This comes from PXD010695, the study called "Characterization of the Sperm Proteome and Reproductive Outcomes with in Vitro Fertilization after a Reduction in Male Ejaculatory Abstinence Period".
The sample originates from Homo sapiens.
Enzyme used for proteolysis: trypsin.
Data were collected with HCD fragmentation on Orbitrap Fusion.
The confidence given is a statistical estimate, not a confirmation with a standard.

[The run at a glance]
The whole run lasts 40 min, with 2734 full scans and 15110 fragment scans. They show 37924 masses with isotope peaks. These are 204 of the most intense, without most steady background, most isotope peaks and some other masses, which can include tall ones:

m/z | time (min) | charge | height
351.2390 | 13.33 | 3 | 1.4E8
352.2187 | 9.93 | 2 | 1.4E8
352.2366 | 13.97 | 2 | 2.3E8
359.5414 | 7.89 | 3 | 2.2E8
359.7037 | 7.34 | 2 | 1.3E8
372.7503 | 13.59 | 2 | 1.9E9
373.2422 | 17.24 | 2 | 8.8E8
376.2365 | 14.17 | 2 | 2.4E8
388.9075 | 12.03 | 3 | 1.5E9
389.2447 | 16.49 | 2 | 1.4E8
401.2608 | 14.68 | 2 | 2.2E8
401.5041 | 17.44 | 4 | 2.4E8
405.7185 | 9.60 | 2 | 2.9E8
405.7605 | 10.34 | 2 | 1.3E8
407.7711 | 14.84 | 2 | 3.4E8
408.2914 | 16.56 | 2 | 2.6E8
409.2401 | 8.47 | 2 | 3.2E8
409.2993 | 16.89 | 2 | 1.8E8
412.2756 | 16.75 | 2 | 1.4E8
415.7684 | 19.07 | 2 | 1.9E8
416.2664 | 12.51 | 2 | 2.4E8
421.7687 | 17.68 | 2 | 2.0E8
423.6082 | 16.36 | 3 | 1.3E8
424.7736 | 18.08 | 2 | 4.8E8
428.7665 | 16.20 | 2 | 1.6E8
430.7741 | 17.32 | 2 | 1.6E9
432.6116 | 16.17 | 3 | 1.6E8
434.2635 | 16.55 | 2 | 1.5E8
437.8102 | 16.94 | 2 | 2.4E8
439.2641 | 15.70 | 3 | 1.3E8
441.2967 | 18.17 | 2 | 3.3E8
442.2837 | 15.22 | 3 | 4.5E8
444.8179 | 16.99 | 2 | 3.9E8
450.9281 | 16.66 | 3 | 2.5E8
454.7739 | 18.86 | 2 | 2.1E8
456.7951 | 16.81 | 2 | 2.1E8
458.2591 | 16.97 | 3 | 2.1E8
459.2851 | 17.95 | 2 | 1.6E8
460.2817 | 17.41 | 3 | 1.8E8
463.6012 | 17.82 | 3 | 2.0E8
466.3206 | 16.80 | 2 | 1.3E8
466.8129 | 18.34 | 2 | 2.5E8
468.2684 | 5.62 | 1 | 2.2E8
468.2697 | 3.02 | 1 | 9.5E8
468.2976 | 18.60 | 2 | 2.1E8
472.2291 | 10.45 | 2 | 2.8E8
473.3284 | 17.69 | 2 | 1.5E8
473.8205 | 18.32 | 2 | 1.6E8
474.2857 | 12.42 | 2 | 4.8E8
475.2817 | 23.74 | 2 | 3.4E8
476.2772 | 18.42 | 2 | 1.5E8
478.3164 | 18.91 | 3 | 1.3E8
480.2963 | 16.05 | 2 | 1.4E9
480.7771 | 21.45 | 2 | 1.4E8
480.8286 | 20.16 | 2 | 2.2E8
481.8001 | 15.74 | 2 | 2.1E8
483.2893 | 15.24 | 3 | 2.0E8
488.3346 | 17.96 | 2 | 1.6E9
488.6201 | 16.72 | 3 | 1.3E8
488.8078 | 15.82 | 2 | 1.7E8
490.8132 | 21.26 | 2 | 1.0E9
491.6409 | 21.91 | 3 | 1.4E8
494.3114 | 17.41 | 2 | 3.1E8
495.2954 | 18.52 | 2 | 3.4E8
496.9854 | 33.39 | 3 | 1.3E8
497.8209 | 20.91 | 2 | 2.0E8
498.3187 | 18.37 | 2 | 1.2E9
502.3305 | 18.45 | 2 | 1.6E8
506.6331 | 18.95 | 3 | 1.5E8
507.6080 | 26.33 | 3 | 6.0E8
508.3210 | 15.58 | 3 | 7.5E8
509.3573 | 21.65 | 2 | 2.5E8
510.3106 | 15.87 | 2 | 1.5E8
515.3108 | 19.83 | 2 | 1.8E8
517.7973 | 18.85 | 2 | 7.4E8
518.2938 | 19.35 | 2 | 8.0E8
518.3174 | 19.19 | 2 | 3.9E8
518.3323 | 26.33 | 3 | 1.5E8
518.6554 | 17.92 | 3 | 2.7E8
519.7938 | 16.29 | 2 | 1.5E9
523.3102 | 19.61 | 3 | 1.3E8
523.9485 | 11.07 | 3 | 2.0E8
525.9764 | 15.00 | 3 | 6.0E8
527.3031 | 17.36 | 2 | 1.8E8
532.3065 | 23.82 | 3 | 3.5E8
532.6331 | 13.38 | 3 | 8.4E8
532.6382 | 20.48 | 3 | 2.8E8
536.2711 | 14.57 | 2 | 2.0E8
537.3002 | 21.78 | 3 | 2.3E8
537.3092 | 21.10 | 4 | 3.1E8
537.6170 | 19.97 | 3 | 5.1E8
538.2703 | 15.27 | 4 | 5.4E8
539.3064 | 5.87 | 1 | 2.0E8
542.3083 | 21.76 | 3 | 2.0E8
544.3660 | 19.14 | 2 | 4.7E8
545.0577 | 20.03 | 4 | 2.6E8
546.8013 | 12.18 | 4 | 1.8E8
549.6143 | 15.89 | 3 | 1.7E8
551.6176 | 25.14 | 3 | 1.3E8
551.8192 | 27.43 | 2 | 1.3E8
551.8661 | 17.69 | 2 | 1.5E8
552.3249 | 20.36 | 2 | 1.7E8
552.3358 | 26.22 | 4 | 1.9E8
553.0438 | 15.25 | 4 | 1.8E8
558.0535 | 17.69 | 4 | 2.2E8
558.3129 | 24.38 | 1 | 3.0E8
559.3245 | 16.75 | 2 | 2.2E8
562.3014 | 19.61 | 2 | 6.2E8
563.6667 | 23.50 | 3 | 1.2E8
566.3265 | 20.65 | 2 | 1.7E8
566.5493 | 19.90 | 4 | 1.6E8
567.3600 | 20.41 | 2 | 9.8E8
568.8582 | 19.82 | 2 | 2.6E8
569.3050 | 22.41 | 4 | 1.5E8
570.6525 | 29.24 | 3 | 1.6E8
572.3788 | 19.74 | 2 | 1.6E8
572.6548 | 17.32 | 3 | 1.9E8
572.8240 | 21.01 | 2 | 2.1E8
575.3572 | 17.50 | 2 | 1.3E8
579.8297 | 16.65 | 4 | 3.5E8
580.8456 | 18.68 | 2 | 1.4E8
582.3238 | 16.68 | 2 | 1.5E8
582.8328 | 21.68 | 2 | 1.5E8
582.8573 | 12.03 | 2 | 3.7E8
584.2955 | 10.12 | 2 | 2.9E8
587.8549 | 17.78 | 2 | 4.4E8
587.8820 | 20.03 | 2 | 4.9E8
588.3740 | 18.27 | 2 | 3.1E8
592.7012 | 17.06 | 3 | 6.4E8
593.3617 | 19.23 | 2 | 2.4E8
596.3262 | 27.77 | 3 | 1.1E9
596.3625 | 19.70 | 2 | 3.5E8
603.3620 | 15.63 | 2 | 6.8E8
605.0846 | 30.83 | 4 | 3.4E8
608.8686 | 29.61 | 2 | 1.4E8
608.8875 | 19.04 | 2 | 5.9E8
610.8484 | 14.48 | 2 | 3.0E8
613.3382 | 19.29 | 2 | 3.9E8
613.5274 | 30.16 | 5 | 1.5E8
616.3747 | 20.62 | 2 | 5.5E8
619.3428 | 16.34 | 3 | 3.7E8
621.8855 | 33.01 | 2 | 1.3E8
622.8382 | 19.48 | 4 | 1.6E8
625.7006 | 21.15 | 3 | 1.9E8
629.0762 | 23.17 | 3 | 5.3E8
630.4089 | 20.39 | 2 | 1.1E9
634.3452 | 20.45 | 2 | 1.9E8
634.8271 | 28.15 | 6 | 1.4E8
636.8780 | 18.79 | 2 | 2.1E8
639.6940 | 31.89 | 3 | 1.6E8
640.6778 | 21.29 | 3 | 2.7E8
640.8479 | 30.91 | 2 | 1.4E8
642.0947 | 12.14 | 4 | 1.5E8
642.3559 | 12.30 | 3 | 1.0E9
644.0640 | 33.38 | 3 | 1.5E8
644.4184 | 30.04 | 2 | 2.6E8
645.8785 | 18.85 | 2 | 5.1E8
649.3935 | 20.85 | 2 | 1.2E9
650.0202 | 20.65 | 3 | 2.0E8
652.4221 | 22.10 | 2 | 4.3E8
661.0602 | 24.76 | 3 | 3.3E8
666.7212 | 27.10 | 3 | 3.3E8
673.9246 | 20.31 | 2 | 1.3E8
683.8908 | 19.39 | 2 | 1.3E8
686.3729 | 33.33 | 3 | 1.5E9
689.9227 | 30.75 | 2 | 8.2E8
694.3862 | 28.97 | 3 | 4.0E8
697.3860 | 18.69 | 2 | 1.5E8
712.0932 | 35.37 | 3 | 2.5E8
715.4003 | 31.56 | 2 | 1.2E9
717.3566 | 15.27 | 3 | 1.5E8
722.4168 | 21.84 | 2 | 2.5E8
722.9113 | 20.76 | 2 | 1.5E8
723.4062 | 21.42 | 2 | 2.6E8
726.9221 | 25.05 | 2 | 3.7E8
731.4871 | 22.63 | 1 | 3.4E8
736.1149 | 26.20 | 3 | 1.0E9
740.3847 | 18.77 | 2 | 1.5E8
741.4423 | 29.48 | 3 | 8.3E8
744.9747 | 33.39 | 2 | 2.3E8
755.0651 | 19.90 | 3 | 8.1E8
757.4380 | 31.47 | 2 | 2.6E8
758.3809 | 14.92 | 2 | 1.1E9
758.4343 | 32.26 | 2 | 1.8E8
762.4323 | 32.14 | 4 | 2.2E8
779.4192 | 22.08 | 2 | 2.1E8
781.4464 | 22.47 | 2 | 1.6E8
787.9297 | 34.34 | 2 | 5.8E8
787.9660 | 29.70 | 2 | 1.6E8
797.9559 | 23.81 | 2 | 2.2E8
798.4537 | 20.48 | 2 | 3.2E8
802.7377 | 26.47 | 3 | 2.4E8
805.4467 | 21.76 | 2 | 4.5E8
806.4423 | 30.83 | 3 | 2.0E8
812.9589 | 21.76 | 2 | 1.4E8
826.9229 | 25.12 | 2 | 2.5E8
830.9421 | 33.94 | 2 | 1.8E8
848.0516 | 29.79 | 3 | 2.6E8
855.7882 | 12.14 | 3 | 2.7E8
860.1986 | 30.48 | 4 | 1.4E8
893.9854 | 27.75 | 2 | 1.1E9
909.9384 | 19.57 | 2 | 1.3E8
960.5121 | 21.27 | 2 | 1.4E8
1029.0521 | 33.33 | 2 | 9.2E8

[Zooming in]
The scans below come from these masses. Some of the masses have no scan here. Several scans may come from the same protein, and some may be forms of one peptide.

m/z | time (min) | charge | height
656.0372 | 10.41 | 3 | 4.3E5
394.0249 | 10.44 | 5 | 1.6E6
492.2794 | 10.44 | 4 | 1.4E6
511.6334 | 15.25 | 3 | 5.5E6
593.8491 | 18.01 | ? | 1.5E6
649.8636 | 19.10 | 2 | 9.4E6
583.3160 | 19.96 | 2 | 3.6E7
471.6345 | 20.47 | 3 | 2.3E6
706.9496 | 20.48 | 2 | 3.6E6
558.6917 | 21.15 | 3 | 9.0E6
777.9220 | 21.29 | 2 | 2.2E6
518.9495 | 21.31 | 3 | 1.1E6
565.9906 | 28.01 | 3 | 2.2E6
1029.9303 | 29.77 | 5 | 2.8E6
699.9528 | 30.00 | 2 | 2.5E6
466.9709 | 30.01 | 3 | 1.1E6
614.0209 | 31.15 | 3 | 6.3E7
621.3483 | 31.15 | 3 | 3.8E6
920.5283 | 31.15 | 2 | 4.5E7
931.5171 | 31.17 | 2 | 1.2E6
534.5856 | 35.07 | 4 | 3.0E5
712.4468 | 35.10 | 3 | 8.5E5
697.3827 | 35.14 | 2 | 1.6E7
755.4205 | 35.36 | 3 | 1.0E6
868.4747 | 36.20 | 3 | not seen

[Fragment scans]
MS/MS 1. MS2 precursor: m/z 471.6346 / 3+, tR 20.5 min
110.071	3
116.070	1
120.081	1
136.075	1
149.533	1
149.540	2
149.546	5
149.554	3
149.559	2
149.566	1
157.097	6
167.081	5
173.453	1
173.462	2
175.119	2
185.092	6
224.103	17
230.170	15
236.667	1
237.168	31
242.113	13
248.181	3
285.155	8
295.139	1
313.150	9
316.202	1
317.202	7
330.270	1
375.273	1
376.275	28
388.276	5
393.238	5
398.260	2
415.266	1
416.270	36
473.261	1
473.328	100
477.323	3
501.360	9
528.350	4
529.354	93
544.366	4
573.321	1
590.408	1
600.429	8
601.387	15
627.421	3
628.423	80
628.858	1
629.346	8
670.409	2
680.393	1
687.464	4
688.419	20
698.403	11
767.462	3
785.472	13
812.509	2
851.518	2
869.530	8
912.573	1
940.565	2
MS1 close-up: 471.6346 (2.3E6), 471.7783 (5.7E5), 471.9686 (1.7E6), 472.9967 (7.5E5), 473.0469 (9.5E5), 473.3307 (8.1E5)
First choice: [+229.1629]-SVIVPSGAPK[+229.1629]
Conf.: 99%
Other contenders: none close
Protein: Eukaryotic peptide chain release factor GTP-binding subunit ERF3B (GSPT2, Q8IYD1)
Peak assignments: 157.097 [internal PS-CO], 167.081 [internal PS-H2O], 185.092 [internal PS], 224.103 [internal PSG-H2O], 230.170 [whole tag], 237.168 [y(2)++], 242.113 [internal PSG], 313.150 [internal PSGA], 317.202 [b(1)], 376.275 [y(1)], 388.276 [a(2)], 393.238 [y(6)++], 398.260 [b(2)-H2O], 416.270 [b(2)], 473.328 [y(2)], 501.360 [a(3)], 529.354 [b(3)], 544.366 [y(3)], 600.429 [a(4)], 601.387 [y(4)], 628.423 [b(4)], 670.409 [y(5)-H2O], 688.419 [y(5)], 767.462 [y(6)-H2O], 785.472 [y(6)], 812.509 [b(6)], 851.518 [b(7)-H2O], 869.530 [b(7)], 912.573 [a(8)], 940.565 [b(8)]

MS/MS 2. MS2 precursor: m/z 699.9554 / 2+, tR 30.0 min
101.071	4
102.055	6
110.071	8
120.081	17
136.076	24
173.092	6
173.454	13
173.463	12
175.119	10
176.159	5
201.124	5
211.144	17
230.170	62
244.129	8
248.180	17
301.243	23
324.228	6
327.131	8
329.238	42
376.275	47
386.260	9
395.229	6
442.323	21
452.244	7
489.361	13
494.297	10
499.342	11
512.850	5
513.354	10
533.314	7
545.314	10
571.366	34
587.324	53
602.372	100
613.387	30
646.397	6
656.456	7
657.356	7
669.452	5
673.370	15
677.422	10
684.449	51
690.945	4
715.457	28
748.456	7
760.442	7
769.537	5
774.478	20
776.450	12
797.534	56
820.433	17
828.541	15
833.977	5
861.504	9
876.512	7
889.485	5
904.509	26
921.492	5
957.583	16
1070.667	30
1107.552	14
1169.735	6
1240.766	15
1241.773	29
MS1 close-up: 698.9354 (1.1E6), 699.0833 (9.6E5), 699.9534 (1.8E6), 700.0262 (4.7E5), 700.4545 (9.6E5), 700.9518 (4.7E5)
First choice: [+229.1629]-VIELLPEK[+229.1629]
Conf.: 99%
Other contenders: none close
Protein: Rab3 GTPase-activating protein non-catalytic subunit (RAB3GAP2, Q9H2M9)
Peak assignments: 102.055 [imm(E)], 211.144 [internal LP], 230.170 [whole tag], 301.243 [a(1)], 324.228 [internal LLP], 329.238 [b(1)], 376.275 [y(1)], 442.323 [b(2)], 571.366 [b(3)], 602.372 [y(3)], 656.456 [a(4)], 684.449 [b(4)], 690.945 [precursor-H2O++], 715.457 [y(4)], 769.537 [a(5)], 797.534 [b(5)], 828.541 [y(5)], 957.583 [y(6)], 1070.667 [y(7)]

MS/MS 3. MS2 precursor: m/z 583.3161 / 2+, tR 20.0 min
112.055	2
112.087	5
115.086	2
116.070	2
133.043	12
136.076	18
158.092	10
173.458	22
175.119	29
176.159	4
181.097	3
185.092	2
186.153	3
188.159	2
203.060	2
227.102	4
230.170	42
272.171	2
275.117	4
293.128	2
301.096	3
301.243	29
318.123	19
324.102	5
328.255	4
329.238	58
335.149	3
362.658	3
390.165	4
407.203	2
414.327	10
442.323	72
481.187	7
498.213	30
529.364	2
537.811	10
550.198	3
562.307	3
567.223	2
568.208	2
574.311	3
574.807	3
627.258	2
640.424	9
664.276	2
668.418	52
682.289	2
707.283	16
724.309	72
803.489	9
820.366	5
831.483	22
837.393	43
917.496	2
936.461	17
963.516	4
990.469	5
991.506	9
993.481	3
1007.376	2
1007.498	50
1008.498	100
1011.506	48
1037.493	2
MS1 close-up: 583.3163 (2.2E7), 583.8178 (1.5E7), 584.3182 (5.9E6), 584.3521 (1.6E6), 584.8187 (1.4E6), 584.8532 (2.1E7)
First choice: [+229.1629]-VIPEYC[+57.0215]R
Conf.: 99%
Other contenders: none close
Protein: Coatomer subunit delta (ARCN1, P48444)
Peak assignments: 112.087 [imm(R-NH3)], 133.043 [imm(C(cam))], 136.076 [imm(Y)], 158.092 [y(1)-NH3], 175.119 [y(1)], 227.102 [internal PE], 230.170 [whole tag], 301.243 [a(1)], 318.123 [y(2)-NH3], 324.102 [internal YC[+57.0215]], 329.238 [b(1)], 335.149 [y(2)], 362.658 [y(5)++], 390.165 [internal PEY], 414.327 [a(2)], 442.323 [b(2)], 481.187 [y(3)-NH3], 498.213 [y(3)], 550.198 [internal PEYC[+57.0215]], 574.311 [precursor-H2O++], 574.807 [precursor-NH3++], 627.258 [y(4)], 640.424 [a(4)], 668.418 [b(4)], 707.283 [y(5)-NH3], 724.309 [y(5)], 803.489 [a(5)], 820.366 [y(6)-NH3], 831.483 [b(5)], 837.393 [y(6)], 963.516 [a(6)], 991.506 [b(6)]

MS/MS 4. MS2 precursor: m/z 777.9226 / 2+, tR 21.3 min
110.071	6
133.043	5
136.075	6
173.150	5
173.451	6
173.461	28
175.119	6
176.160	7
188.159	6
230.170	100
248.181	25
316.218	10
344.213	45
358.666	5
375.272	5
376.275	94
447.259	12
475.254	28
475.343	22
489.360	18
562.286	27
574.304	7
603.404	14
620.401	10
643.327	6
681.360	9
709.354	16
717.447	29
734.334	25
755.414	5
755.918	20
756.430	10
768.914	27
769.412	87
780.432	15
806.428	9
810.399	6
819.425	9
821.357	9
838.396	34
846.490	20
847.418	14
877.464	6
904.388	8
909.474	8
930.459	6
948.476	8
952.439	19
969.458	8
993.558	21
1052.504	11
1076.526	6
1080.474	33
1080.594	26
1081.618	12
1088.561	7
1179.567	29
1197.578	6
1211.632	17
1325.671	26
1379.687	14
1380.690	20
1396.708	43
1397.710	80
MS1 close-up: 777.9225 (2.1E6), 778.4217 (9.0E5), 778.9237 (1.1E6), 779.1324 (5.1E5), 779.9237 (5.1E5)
First choice: [+229.1629]-NMSFENQVK[+229.1629]
Conf.: 99%
Other contenders: none close
Protein: Intraflagellar transport protein 74 homolog (IFT74, Q96LB3)
Peak assignments: 230.170 [whole tag], 316.218 [a(1)], 344.213 [b(1)], 376.275 [y(1)], 447.259 [a(2)], 475.254 [b(2)], 475.343 [y(2)], 562.286 [b(3)], 603.404 [y(3)], 681.360 [a(4)], 709.354 [b(4)], 717.447 [y(4)], 768.914 [precursor-H2O++], 769.412 [precursor-NH3++], 810.399 [a(5)], 838.396 [b(5)], 846.490 [y(5)], 952.439 [b(6)], 993.558 [y(6)], 1080.594 [y(7)], 1179.567 [b(8)], 1211.632 [y(8)]

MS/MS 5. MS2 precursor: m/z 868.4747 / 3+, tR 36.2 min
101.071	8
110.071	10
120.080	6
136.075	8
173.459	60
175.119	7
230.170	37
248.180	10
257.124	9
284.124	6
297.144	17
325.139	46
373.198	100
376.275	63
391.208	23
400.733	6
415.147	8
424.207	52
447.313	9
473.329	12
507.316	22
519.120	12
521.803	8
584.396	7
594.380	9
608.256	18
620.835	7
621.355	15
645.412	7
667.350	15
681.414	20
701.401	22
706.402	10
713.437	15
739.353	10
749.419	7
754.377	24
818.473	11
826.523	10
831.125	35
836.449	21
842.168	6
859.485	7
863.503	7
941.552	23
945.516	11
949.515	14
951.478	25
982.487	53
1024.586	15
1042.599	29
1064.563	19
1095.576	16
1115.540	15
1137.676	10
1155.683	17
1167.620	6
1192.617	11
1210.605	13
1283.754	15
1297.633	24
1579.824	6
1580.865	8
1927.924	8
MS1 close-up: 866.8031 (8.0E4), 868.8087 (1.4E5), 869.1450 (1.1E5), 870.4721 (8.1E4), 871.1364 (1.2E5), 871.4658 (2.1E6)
First choice: [+229.1629]-LLQELDTLQQQLDSQNMK[+229.1629]
Conf.: 99%
Other contenders: none close
Protein: Intraflagellar transport protein 74 homolog (IFT74, Q96LB3)
Peak assignments: 101.071 [imm(Q)], 230.170 [whole tag], 376.275 [y(1)], 507.316 [y(2)], 584.396 [b(3)], 621.355 [y(3)], 713.437 [b(4)], 749.419 [y(4)], 826.523 [b(5)], 836.449 [y(5)], 941.552 [b(6)], 951.478 [y(6)], 1024.586 [b(7)-H2O], 1042.599 [b(7)], 1064.563 [y(7)], 1137.676 [b(8)-H2O], 1155.683 [b(8)], 1192.617 [y(8)], 1283.754 [b(9)]
Further peaks fit a co-eluting peptide: [+229.1629]-AIGTEPDSDVLSEIMHSFAK[+229.1629], charge 3, m/z 869.13; its peaks: 447.313 [y(2)], 594.380 [y(3)], 681.414 [y(4)], 701.401 [b(5)], 818.473 [y(5)], 949.515 [y(6)], 1115.540 [b(9)]

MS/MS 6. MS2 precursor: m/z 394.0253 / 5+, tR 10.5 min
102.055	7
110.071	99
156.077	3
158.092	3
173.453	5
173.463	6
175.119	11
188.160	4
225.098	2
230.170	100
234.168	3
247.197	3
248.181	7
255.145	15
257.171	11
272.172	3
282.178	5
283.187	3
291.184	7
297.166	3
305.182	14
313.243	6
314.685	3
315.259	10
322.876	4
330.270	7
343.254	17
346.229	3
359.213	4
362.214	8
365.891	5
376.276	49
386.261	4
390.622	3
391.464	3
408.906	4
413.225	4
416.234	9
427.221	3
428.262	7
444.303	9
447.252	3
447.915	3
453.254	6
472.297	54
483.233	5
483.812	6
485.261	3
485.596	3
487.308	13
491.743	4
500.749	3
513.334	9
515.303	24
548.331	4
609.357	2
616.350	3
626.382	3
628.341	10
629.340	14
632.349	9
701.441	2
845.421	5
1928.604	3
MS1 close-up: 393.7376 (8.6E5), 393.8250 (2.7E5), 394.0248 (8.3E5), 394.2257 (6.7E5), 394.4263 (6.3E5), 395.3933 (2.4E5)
First choice: [+229.1629]-IEHK[+229.1629]EENDHK[+229.1629]
Conf.: 99%
Other contenders: none close
Protein: Matrix-remodeling-associated protein 5 (MXRA5, Q9NR99)
Peak assignments: 102.055 [imm(E)], 110.071 [imm(H)], 230.170 [whole tag], 257.171 [y(2)++], 305.182 [b(3)++], 314.685 [y(3)++], 315.259 [a(1)], 322.876 [b(4)+++], 343.254 [b(1)], 365.891 [b(5)+++], 376.276 [y(1)], 390.622 [precursor-NH3^5], 408.906 [b(6)+++], 427.221 [y(5)-H2O++], 444.303 [a(2)], 453.254 [y(7)+++], 472.297 [b(2)], 483.812 [b(4)++], 485.261 [b(8)+++], 485.596 [b(8)+++ iso1], 487.308 [internal K[+229.1629]E], 491.743 [y(6)-H2O++], 500.749 [y(6)++], 513.334 [y(2)], 548.331 [b(5)++], 609.357 [b(3)], 616.350 [internal K[+229.1629]EE]

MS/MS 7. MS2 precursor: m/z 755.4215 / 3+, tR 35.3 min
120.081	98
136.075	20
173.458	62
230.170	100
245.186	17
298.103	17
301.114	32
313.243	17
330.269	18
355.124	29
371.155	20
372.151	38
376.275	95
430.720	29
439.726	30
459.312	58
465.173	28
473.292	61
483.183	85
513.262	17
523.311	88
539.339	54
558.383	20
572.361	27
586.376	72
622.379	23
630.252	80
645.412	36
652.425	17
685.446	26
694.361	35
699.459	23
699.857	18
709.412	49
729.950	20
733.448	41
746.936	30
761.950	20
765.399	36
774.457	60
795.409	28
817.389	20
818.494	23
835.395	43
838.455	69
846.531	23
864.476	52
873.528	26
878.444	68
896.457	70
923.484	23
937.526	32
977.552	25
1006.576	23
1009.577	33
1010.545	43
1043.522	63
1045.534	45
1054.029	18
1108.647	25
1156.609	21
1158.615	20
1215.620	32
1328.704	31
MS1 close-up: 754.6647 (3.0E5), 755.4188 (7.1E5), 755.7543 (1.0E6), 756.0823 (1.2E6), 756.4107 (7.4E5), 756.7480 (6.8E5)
First choice: [+229.1629]-FSTETTFLVDK[+229.1629]YEIL
Conf.: 99%
Other contenders: none close
Protein: Coatomer subunit delta (ARCN1, P48444)
Peak assignments: 120.081 [imm(F)], 136.075 [imm(Y)], 230.170 [whole tag], 245.186 [y(2)], 572.361 [internal VDK[+229.1629]], 685.446 [internal LVDK[+229.1629]], 694.361 [b(4)], 765.399 [internal DK[+229.1629]YE], 795.409 [b(5)], 878.444 [b(6)-H2O], 896.457 [b(6)], 1009.577 [y(6)], 1010.545 [b(13)++], 1043.522 [b(7)], 1108.647 [y(7)], 1156.609 [b(8)]

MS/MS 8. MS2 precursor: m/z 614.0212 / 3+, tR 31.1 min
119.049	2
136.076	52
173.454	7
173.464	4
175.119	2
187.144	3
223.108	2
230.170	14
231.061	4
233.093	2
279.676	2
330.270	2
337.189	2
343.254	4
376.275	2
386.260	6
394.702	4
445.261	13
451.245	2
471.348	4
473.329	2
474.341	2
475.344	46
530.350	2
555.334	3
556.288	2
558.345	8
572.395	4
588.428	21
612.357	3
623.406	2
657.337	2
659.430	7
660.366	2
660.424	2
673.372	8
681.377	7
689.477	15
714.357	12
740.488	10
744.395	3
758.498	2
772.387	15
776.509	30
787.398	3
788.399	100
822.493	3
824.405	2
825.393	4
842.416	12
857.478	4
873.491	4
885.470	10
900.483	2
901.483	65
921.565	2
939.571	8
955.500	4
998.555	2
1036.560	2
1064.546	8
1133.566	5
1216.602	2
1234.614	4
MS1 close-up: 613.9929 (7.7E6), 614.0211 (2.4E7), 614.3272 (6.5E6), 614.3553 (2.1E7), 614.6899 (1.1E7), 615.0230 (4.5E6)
First choice: [+229.1629]-SQIDDLYSTIK[+229.1629]V
Conf.: 99%
Other contenders: none close
Protein: Long-chain-fatty-acid--CoA ligase 1 (ACSL1, P33121)
Peak assignments: 136.076 [imm(Y)], 230.170 [whole tag], 231.061 [internal DD], 445.261 [b(2)], 471.348 [internal IK[+229.1629]], 475.344 [y(2)], 530.350 [a(3)], 558.345 [b(3)], 572.395 [internal TIK[+229.1629]], 588.428 [y(3)], 659.430 [internal STIK[+229.1629]], 673.372 [b(4)], 689.477 [y(4)], 758.498 [y(5)-H2O], 776.509 [y(5)], 788.399 [b(5)], 873.491 [a(6)], 901.483 [b(6)], 921.565 [y(6)-H2O], 939.571 [y(6)], 1064.546 [b(7)], 1133.566 [b(8)-H2O], 1234.614 [b(9)-H2O]
Further peaks fit a co-eluting peptide: [+229.1629]-LPDGC[+57.0215]LLQGTFYAR, charge 3, m/z 613.99; its peaks: 175.119 [y(1)], 555.334 [b(3)], 556.288 [y(4)], 612.357 [b(4)], 657.337 [y(5)], 714.357 [y(6)], 772.387 [b(5)], 842.416 [y(7)], 885.470 [b(6)], 955.500 [y(8)], 998.555 [b(7)]

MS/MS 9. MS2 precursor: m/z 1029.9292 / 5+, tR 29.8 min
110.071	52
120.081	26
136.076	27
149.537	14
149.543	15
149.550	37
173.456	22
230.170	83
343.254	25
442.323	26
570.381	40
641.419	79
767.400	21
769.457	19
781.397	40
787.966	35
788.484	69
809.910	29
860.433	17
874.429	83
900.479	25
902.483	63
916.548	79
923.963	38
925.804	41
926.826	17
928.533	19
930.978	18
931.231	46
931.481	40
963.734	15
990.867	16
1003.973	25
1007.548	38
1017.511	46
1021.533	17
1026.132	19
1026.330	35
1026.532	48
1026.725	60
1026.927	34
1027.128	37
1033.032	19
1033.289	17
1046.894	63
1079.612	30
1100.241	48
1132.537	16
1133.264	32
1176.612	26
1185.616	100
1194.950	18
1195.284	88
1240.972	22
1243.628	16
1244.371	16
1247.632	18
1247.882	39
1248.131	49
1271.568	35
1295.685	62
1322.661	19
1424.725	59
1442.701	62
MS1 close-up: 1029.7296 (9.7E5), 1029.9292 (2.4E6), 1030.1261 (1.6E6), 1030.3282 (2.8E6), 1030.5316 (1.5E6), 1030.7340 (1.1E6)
First choice: no confident match

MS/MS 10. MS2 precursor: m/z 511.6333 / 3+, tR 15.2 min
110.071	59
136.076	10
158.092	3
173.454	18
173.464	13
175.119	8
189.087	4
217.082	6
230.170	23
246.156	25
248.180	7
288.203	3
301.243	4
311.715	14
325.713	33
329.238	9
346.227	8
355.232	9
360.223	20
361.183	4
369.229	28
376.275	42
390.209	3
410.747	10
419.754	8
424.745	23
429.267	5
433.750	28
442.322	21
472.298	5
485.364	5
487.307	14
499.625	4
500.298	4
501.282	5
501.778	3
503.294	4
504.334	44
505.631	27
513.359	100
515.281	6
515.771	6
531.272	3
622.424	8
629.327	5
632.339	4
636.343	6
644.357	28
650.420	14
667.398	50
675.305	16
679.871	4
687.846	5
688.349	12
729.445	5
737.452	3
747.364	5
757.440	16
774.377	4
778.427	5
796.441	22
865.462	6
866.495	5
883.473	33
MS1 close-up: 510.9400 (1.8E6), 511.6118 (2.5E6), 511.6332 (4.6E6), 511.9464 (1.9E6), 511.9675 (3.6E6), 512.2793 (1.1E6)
First choice: [+229.1629]-VIAHSEYQK[+229.1629]
Conf.: 99%
Other contenders: none close
Protein: 5-formyltetrahydrofolate cyclo-ligase (MTHFS, P49914)
Peak assignments: 110.071 [imm(H)], 136.076 [imm(Y)], 189.087 [internal SE-CO], 217.082 [internal SE], 230.170 [whole tag], 301.243 [a(1)], 325.713 [b(4)++], 329.238 [b(1)], 360.223 [b(5)-H2O++], 369.229 [b(5)++], 376.275 [y(1)], 390.209 [y(4)-NH3++], 424.745 [b(6)-H2O++], 433.750 [b(6)++], 442.322 [b(2)], 485.364 [a(3)], 487.307 [y(2)-NH3], 504.334 [y(2)], 505.631 [precursor-H2O+++], 513.359 [b(3)], 515.281 [b(7)++], 622.424 [a(4)], 650.420 [b(4)], 667.398 [y(3)], 737.452 [b(5)], 778.427 [y(4)-H2O], 796.441 [y(4)], 865.462 [y(5)-H2O], 866.495 [b(6)], 883.473 [y(5)]

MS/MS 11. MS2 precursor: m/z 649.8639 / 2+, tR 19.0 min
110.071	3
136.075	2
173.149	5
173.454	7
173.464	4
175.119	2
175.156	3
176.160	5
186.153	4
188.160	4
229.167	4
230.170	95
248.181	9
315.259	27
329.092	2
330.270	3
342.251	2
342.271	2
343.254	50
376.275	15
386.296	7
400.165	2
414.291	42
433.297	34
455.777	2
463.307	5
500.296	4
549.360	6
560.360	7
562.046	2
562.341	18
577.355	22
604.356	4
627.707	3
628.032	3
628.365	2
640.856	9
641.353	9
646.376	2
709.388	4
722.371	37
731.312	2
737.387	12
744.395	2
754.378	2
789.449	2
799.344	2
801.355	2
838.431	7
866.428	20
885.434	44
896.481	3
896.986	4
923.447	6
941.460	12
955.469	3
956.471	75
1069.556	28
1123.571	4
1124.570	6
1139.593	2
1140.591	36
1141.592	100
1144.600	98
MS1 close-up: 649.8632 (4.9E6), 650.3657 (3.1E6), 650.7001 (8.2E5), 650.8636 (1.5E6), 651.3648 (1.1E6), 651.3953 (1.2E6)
First choice: [+229.1629]-LAYC[+57.0215]EGK[+229.1629]
Conf.: 99%
Other contenders: none close
Protein: Coiled-coil domain-containing protein 183 (CCDC183, Q5T5S1)
Peak assignments: 136.075 [imm(Y)], 230.170 [whole tag], 315.259 [a(1)], 343.254 [b(1)], 376.275 [y(1)], 386.296 [a(2)], 414.291 [b(2)], 433.297 [y(2)], 549.360 [a(3)], 562.341 [y(3)], 577.355 [b(3)], 640.856 [precursor-H2O++], 641.353 [precursor-NH3++], 709.388 [a(4)], 722.371 [y(4)], 737.387 [b(4)], 838.431 [a(5)], 866.428 [b(5)], 885.434 [y(5)], 923.447 [b(6)], 956.471 [y(6)]

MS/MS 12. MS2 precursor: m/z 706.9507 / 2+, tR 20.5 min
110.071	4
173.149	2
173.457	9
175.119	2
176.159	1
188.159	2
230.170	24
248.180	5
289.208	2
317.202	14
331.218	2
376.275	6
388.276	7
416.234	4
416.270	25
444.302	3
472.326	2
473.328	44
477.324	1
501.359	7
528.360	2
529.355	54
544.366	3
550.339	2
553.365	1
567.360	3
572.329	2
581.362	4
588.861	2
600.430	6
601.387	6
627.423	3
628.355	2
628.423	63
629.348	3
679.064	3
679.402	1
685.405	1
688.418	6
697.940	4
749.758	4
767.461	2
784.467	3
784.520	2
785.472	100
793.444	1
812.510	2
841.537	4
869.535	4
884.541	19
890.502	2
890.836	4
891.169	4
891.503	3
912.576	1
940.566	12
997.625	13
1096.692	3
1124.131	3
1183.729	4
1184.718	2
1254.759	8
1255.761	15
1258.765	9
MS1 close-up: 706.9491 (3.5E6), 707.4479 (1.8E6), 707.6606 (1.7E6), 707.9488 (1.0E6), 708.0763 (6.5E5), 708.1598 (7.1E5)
Same neutral mass as scan 1, in a different charge state and at about the same time. Recurring here: scan 1's b(7), b(8), y(1), y(2), y(3), y(4), y(5) and y(6).
First choice: [+229.1629]-SVIVPSGAPK[+229.1629]
Conf.: 99%
Other contenders: none close
Protein: Eukaryotic peptide chain release factor GTP-binding subunit ERF3B (GSPT2, Q8IYD1)
Peak assignments: 230.170 [whole tag], 289.208 [a(1)], 317.202 [b(1)], 376.275 [y(1)], 388.276 [a(2)], 416.270 [b(2)], 473.328 [y(2)], 501.359 [a(3)], 529.355 [b(3)], 544.366 [y(3)], 600.430 [a(4)], 601.387 [y(4)], 628.423 [b(4)], 688.418 [y(5)], 697.940 [precursor-H2O++], 767.461 [y(6)-H2O], 785.472 [y(6)], 812.510 [b(6)], 841.537 [a(7)], 869.535 [b(7)], 884.541 [y(7)], 912.576 [a(8)], 940.566 [b(8)], 997.625 [y(8)], 1096.692 [y(9)]

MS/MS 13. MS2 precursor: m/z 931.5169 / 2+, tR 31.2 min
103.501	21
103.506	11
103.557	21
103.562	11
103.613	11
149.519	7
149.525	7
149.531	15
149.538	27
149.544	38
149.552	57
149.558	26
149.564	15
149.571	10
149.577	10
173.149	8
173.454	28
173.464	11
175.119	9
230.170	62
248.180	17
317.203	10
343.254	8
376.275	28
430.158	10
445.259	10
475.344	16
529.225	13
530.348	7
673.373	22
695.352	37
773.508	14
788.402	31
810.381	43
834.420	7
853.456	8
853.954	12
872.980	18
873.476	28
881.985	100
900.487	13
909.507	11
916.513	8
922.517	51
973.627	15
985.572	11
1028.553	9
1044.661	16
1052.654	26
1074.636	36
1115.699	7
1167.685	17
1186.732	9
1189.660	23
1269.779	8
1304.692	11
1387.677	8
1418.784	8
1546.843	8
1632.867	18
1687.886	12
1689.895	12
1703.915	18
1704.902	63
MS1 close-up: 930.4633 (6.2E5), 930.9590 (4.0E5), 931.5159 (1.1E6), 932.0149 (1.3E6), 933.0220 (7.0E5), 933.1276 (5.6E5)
Against scan 8, this peptide measures about 21.98 Da heavier. Shared peaks include scan 8's b(2) and y(2). Shifted by that mass: that scan's b(4) to 695.352, b(5) to 810.381.
First choice: [+229.1629]-SQIDDLYSTIK[+229.1629]V + a sodium ion in place of a proton (+21.982 Da) (site open)
Conf.: 90%
Other contenders: none close
Protein: Long-chain-fatty-acid--CoA ligase 1 (ACSL1, P33121)
Peak assignments: 230.170 [whole tag], 317.203 [b(1)], 445.259 [b(2)], 475.344 [y(2)], 530.348 [a(3)], 695.352 [b(4)], 810.381 [b(5)], 872.980 [b(11)++], 873.476 [b(11)++ iso1], 922.517 [precursor-H2O++], 1052.654 [y(7)], 1167.685 [y(8)], 1304.692 [y(9)], 1387.677 [b(10)]

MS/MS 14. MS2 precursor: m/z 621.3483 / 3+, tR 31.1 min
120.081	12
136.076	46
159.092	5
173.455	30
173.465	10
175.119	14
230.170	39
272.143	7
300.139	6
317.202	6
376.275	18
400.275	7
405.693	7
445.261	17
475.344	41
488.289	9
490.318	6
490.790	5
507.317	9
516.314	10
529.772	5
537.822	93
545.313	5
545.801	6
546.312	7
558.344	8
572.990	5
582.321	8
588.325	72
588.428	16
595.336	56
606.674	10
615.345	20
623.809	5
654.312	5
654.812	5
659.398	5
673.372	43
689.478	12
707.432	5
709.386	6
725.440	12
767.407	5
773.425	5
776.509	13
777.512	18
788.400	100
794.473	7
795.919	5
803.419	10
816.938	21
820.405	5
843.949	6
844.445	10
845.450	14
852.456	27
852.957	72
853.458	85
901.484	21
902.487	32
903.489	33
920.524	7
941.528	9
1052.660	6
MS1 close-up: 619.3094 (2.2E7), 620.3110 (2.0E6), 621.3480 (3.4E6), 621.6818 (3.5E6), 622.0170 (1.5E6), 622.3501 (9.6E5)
First choice: not identified

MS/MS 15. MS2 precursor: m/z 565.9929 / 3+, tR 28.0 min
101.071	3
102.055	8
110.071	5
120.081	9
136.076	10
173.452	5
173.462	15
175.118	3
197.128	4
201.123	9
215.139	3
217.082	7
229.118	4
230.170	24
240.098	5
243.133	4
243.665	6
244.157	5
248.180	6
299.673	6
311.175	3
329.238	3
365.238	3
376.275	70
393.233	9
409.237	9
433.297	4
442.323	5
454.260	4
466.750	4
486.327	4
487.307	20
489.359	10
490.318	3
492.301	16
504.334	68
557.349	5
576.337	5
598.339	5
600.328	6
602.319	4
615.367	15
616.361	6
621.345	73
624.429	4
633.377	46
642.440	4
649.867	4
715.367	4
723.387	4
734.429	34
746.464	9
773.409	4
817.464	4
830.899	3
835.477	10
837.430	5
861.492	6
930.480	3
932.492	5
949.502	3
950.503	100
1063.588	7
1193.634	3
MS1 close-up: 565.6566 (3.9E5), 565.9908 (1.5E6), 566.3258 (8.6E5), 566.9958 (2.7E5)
First choice: [+229.1629]-YVELTDLEQK[+229.1629]
Conf.: 99%
Other contenders: none close
Protein: Ropporin-1-like protein (ROPN1L, Q96C74)
Peak assignments: 101.071 [imm(Q)], 102.055 [imm(E)], 136.076 [imm(Y)], 197.128 [internal LT-H2O], 201.123 [internal VE-CO], 215.139 [internal LT], 217.082 [internal TD], 229.118 [internal VE], 230.170 [whole tag], 243.133 [internal EL], 244.157 [y(2)-NH3++], 365.238 [a(1)], 376.275 [y(1)], 393.233 [b(1)], 486.327 [y(2)-H2O], 487.307 [y(2)-NH3], 492.301 [b(2)], 504.334 [y(2)], 615.367 [y(3)-H2O], 621.345 [b(3)], 633.377 [y(3)], 734.429 [b(4)], 746.464 [y(4)], 817.464 [b(5)-H2O], 835.477 [b(5)], 861.492 [y(5)], 932.492 [b(6)-H2O], 950.503 [b(6)], 1063.588 [b(7)]

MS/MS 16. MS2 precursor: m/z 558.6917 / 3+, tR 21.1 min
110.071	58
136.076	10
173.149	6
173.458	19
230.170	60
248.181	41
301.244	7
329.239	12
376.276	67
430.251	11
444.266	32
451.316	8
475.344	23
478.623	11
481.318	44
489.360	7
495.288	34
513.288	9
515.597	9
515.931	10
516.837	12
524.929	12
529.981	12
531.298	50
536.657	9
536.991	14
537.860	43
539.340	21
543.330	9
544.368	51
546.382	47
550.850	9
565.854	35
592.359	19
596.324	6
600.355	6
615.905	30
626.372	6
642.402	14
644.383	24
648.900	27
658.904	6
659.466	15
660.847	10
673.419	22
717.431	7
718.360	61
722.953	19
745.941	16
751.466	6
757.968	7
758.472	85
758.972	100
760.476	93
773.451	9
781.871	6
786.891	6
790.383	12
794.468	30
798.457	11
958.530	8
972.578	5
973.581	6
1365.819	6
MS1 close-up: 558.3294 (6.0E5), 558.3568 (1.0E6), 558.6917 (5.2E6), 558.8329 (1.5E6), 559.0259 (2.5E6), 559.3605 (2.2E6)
First choice: [+229.1629]-VDVVMK[+229.1629]PAK[+229.1629]
Conf.: 99%
Other contenders: none close
Protein: Matrix-remodeling-associated protein 5 (MXRA5, Q9NR99)
Peak assignments: 230.170 [whole tag], 301.244 [a(1)], 329.239 [b(1)], 376.276 [y(1)], 444.266 [b(2)], 451.316 [y(4)++], 516.837 [y(5)++], 543.330 [b(3)], 544.368 [y(3)], 565.854 [b(6)++], 615.905 [y(7)++], 642.402 [b(4)], 673.419 [y(8)++], 773.451 [b(5)]

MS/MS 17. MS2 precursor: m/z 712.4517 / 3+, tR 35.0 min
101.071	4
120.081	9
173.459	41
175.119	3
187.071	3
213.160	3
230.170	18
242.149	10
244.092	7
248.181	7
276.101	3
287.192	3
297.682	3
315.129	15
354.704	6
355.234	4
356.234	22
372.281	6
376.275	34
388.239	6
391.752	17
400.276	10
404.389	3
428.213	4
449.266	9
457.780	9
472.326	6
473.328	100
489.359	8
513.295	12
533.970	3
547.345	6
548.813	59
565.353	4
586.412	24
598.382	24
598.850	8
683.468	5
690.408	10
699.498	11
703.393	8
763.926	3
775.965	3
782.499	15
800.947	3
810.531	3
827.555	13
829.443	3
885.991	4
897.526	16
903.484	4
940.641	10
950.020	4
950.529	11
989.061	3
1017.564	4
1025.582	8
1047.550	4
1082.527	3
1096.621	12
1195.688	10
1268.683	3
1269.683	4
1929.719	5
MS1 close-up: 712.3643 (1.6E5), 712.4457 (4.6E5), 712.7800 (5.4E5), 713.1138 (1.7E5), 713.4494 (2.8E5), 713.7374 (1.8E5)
First choice: [+229.1629]-SAPLIADQAVLQLLPK[+229.1629]
Conf.: 90%
Other contenders: none close
Protein: Neutral cholesterol ester hydrolase 1 (NCEH1, Q6PIU2)
Peak assignments: 101.071 [imm(Q)], 187.071 [internal AD], 213.160 [internal VL], 230.170 [whole tag], 242.149 [internal LQ], 244.092 [internal DQ], 315.129 [internal ADQ], 355.234 [internal LQL], 376.275 [y(1)], 388.239 [b(2)], 428.213 [internal IADQ], 473.328 [y(2)], 586.412 [y(3)], 598.382 [b(4)], 699.498 [y(4)], 782.499 [b(6)], 810.531 [y(5)-NH3], 827.555 [y(5)], 897.526 [b(7)], 940.641 [y(6)], 1025.582 [b(8)], 1096.621 [b(9)], 1195.688 [b(10)]

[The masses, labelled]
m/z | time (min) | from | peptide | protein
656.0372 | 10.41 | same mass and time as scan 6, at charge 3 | [+229.1629]-IEHK[+229.1629]EENDHK[+229.1629] | MXRA5
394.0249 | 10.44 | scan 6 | [+229.1629]-IEHK[+229.1629]EENDHK[+229.1629] | MXRA5
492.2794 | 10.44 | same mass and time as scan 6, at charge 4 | [+229.1629]-IEHK[+229.1629]EENDHK[+229.1629] | MXRA5
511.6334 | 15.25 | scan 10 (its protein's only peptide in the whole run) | [+229.1629]-VIAHSEYQK[+229.1629] | MTHFS (rests on one peptide)
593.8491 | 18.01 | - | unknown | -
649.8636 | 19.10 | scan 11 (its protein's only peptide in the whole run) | [+229.1629]-LAYC[+57.0215]EGK[+229.1629] | CCDC183 (rests on one peptide)
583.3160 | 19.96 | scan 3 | [+229.1629]-VIPEYC[+57.0215]R | ARCN1
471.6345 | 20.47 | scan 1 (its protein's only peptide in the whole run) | [+229.1629]-SVIVPSGAPK[+229.1629] | GSPT2 (rests on one peptide)
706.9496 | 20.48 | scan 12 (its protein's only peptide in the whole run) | [+229.1629]-SVIVPSGAPK[+229.1629] | GSPT2 (rests on one peptide)
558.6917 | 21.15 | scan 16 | [+229.1629]-VDVVMK[+229.1629]PAK[+229.1629] | MXRA5
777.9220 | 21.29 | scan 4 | [+229.1629]-NMSFENQVK[+229.1629] | IFT74
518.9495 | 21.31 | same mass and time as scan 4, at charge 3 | [+229.1629]-NMSFENQVK[+229.1629] | IFT74
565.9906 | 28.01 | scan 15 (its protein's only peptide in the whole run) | [+229.1629]-YVELTDLEQK[+229.1629] | ROPN1L (rests on one peptide)
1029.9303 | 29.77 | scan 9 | unknown | -
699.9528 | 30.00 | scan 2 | [+229.1629]-VIELLPEK[+229.1629] | RAB3GAP2
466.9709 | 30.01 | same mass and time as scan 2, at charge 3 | [+229.1629]-VIELLPEK[+229.1629] | RAB3GAP2
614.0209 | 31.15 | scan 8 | [+229.1629]-SQIDDLYSTIK[+229.1629]V | ACSL1
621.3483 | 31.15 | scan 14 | unknown | -
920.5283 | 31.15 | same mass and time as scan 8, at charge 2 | [+229.1629]-SQIDDLYSTIK[+229.1629]V | ACSL1
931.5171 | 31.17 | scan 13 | [+229.1629]-SQIDDLYSTIK[+229.1629]V and a sodium ion in place of a proton (+21.982 Da), position not fixed by the fragments | ACSL1
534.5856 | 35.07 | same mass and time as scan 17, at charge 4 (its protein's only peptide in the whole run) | [+229.1629]-SAPLIADQAVLQLLPK[+229.1629] | NCEH1 (rests on one peptide)
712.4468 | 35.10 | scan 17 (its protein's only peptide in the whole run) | [+229.1629]-SAPLIADQAVLQLLPK[+229.1629] | NCEH1 (rests on one peptide)
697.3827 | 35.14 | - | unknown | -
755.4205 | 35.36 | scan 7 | [+229.1629]-FSTETTFLVDK[+229.1629]YEIL | ARCN1
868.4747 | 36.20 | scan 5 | [+229.1629]-LLQELDTLQQQLDSQNMK[+229.1629] | IFT74

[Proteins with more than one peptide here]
- Scans 3 and 7: 2 peptides of Coatomer subunit delta (ARCN1, P48444). These scans cover residues 89-95 and 497-511 of its 511 residues.
- Scans 4 and 5: 2 peptides of Intraflagellar transport protein 74 homolog (IFT74, Q96LB3). These scans cover residues 221-229 and 240-257 of its 600 residues.
- Scans 6 and 16: 2 peptides of Matrix-remodeling-associated protein 5 (MXRA5, Q9NR99). These scans cover residues 2236-2254 of its 2828 residues.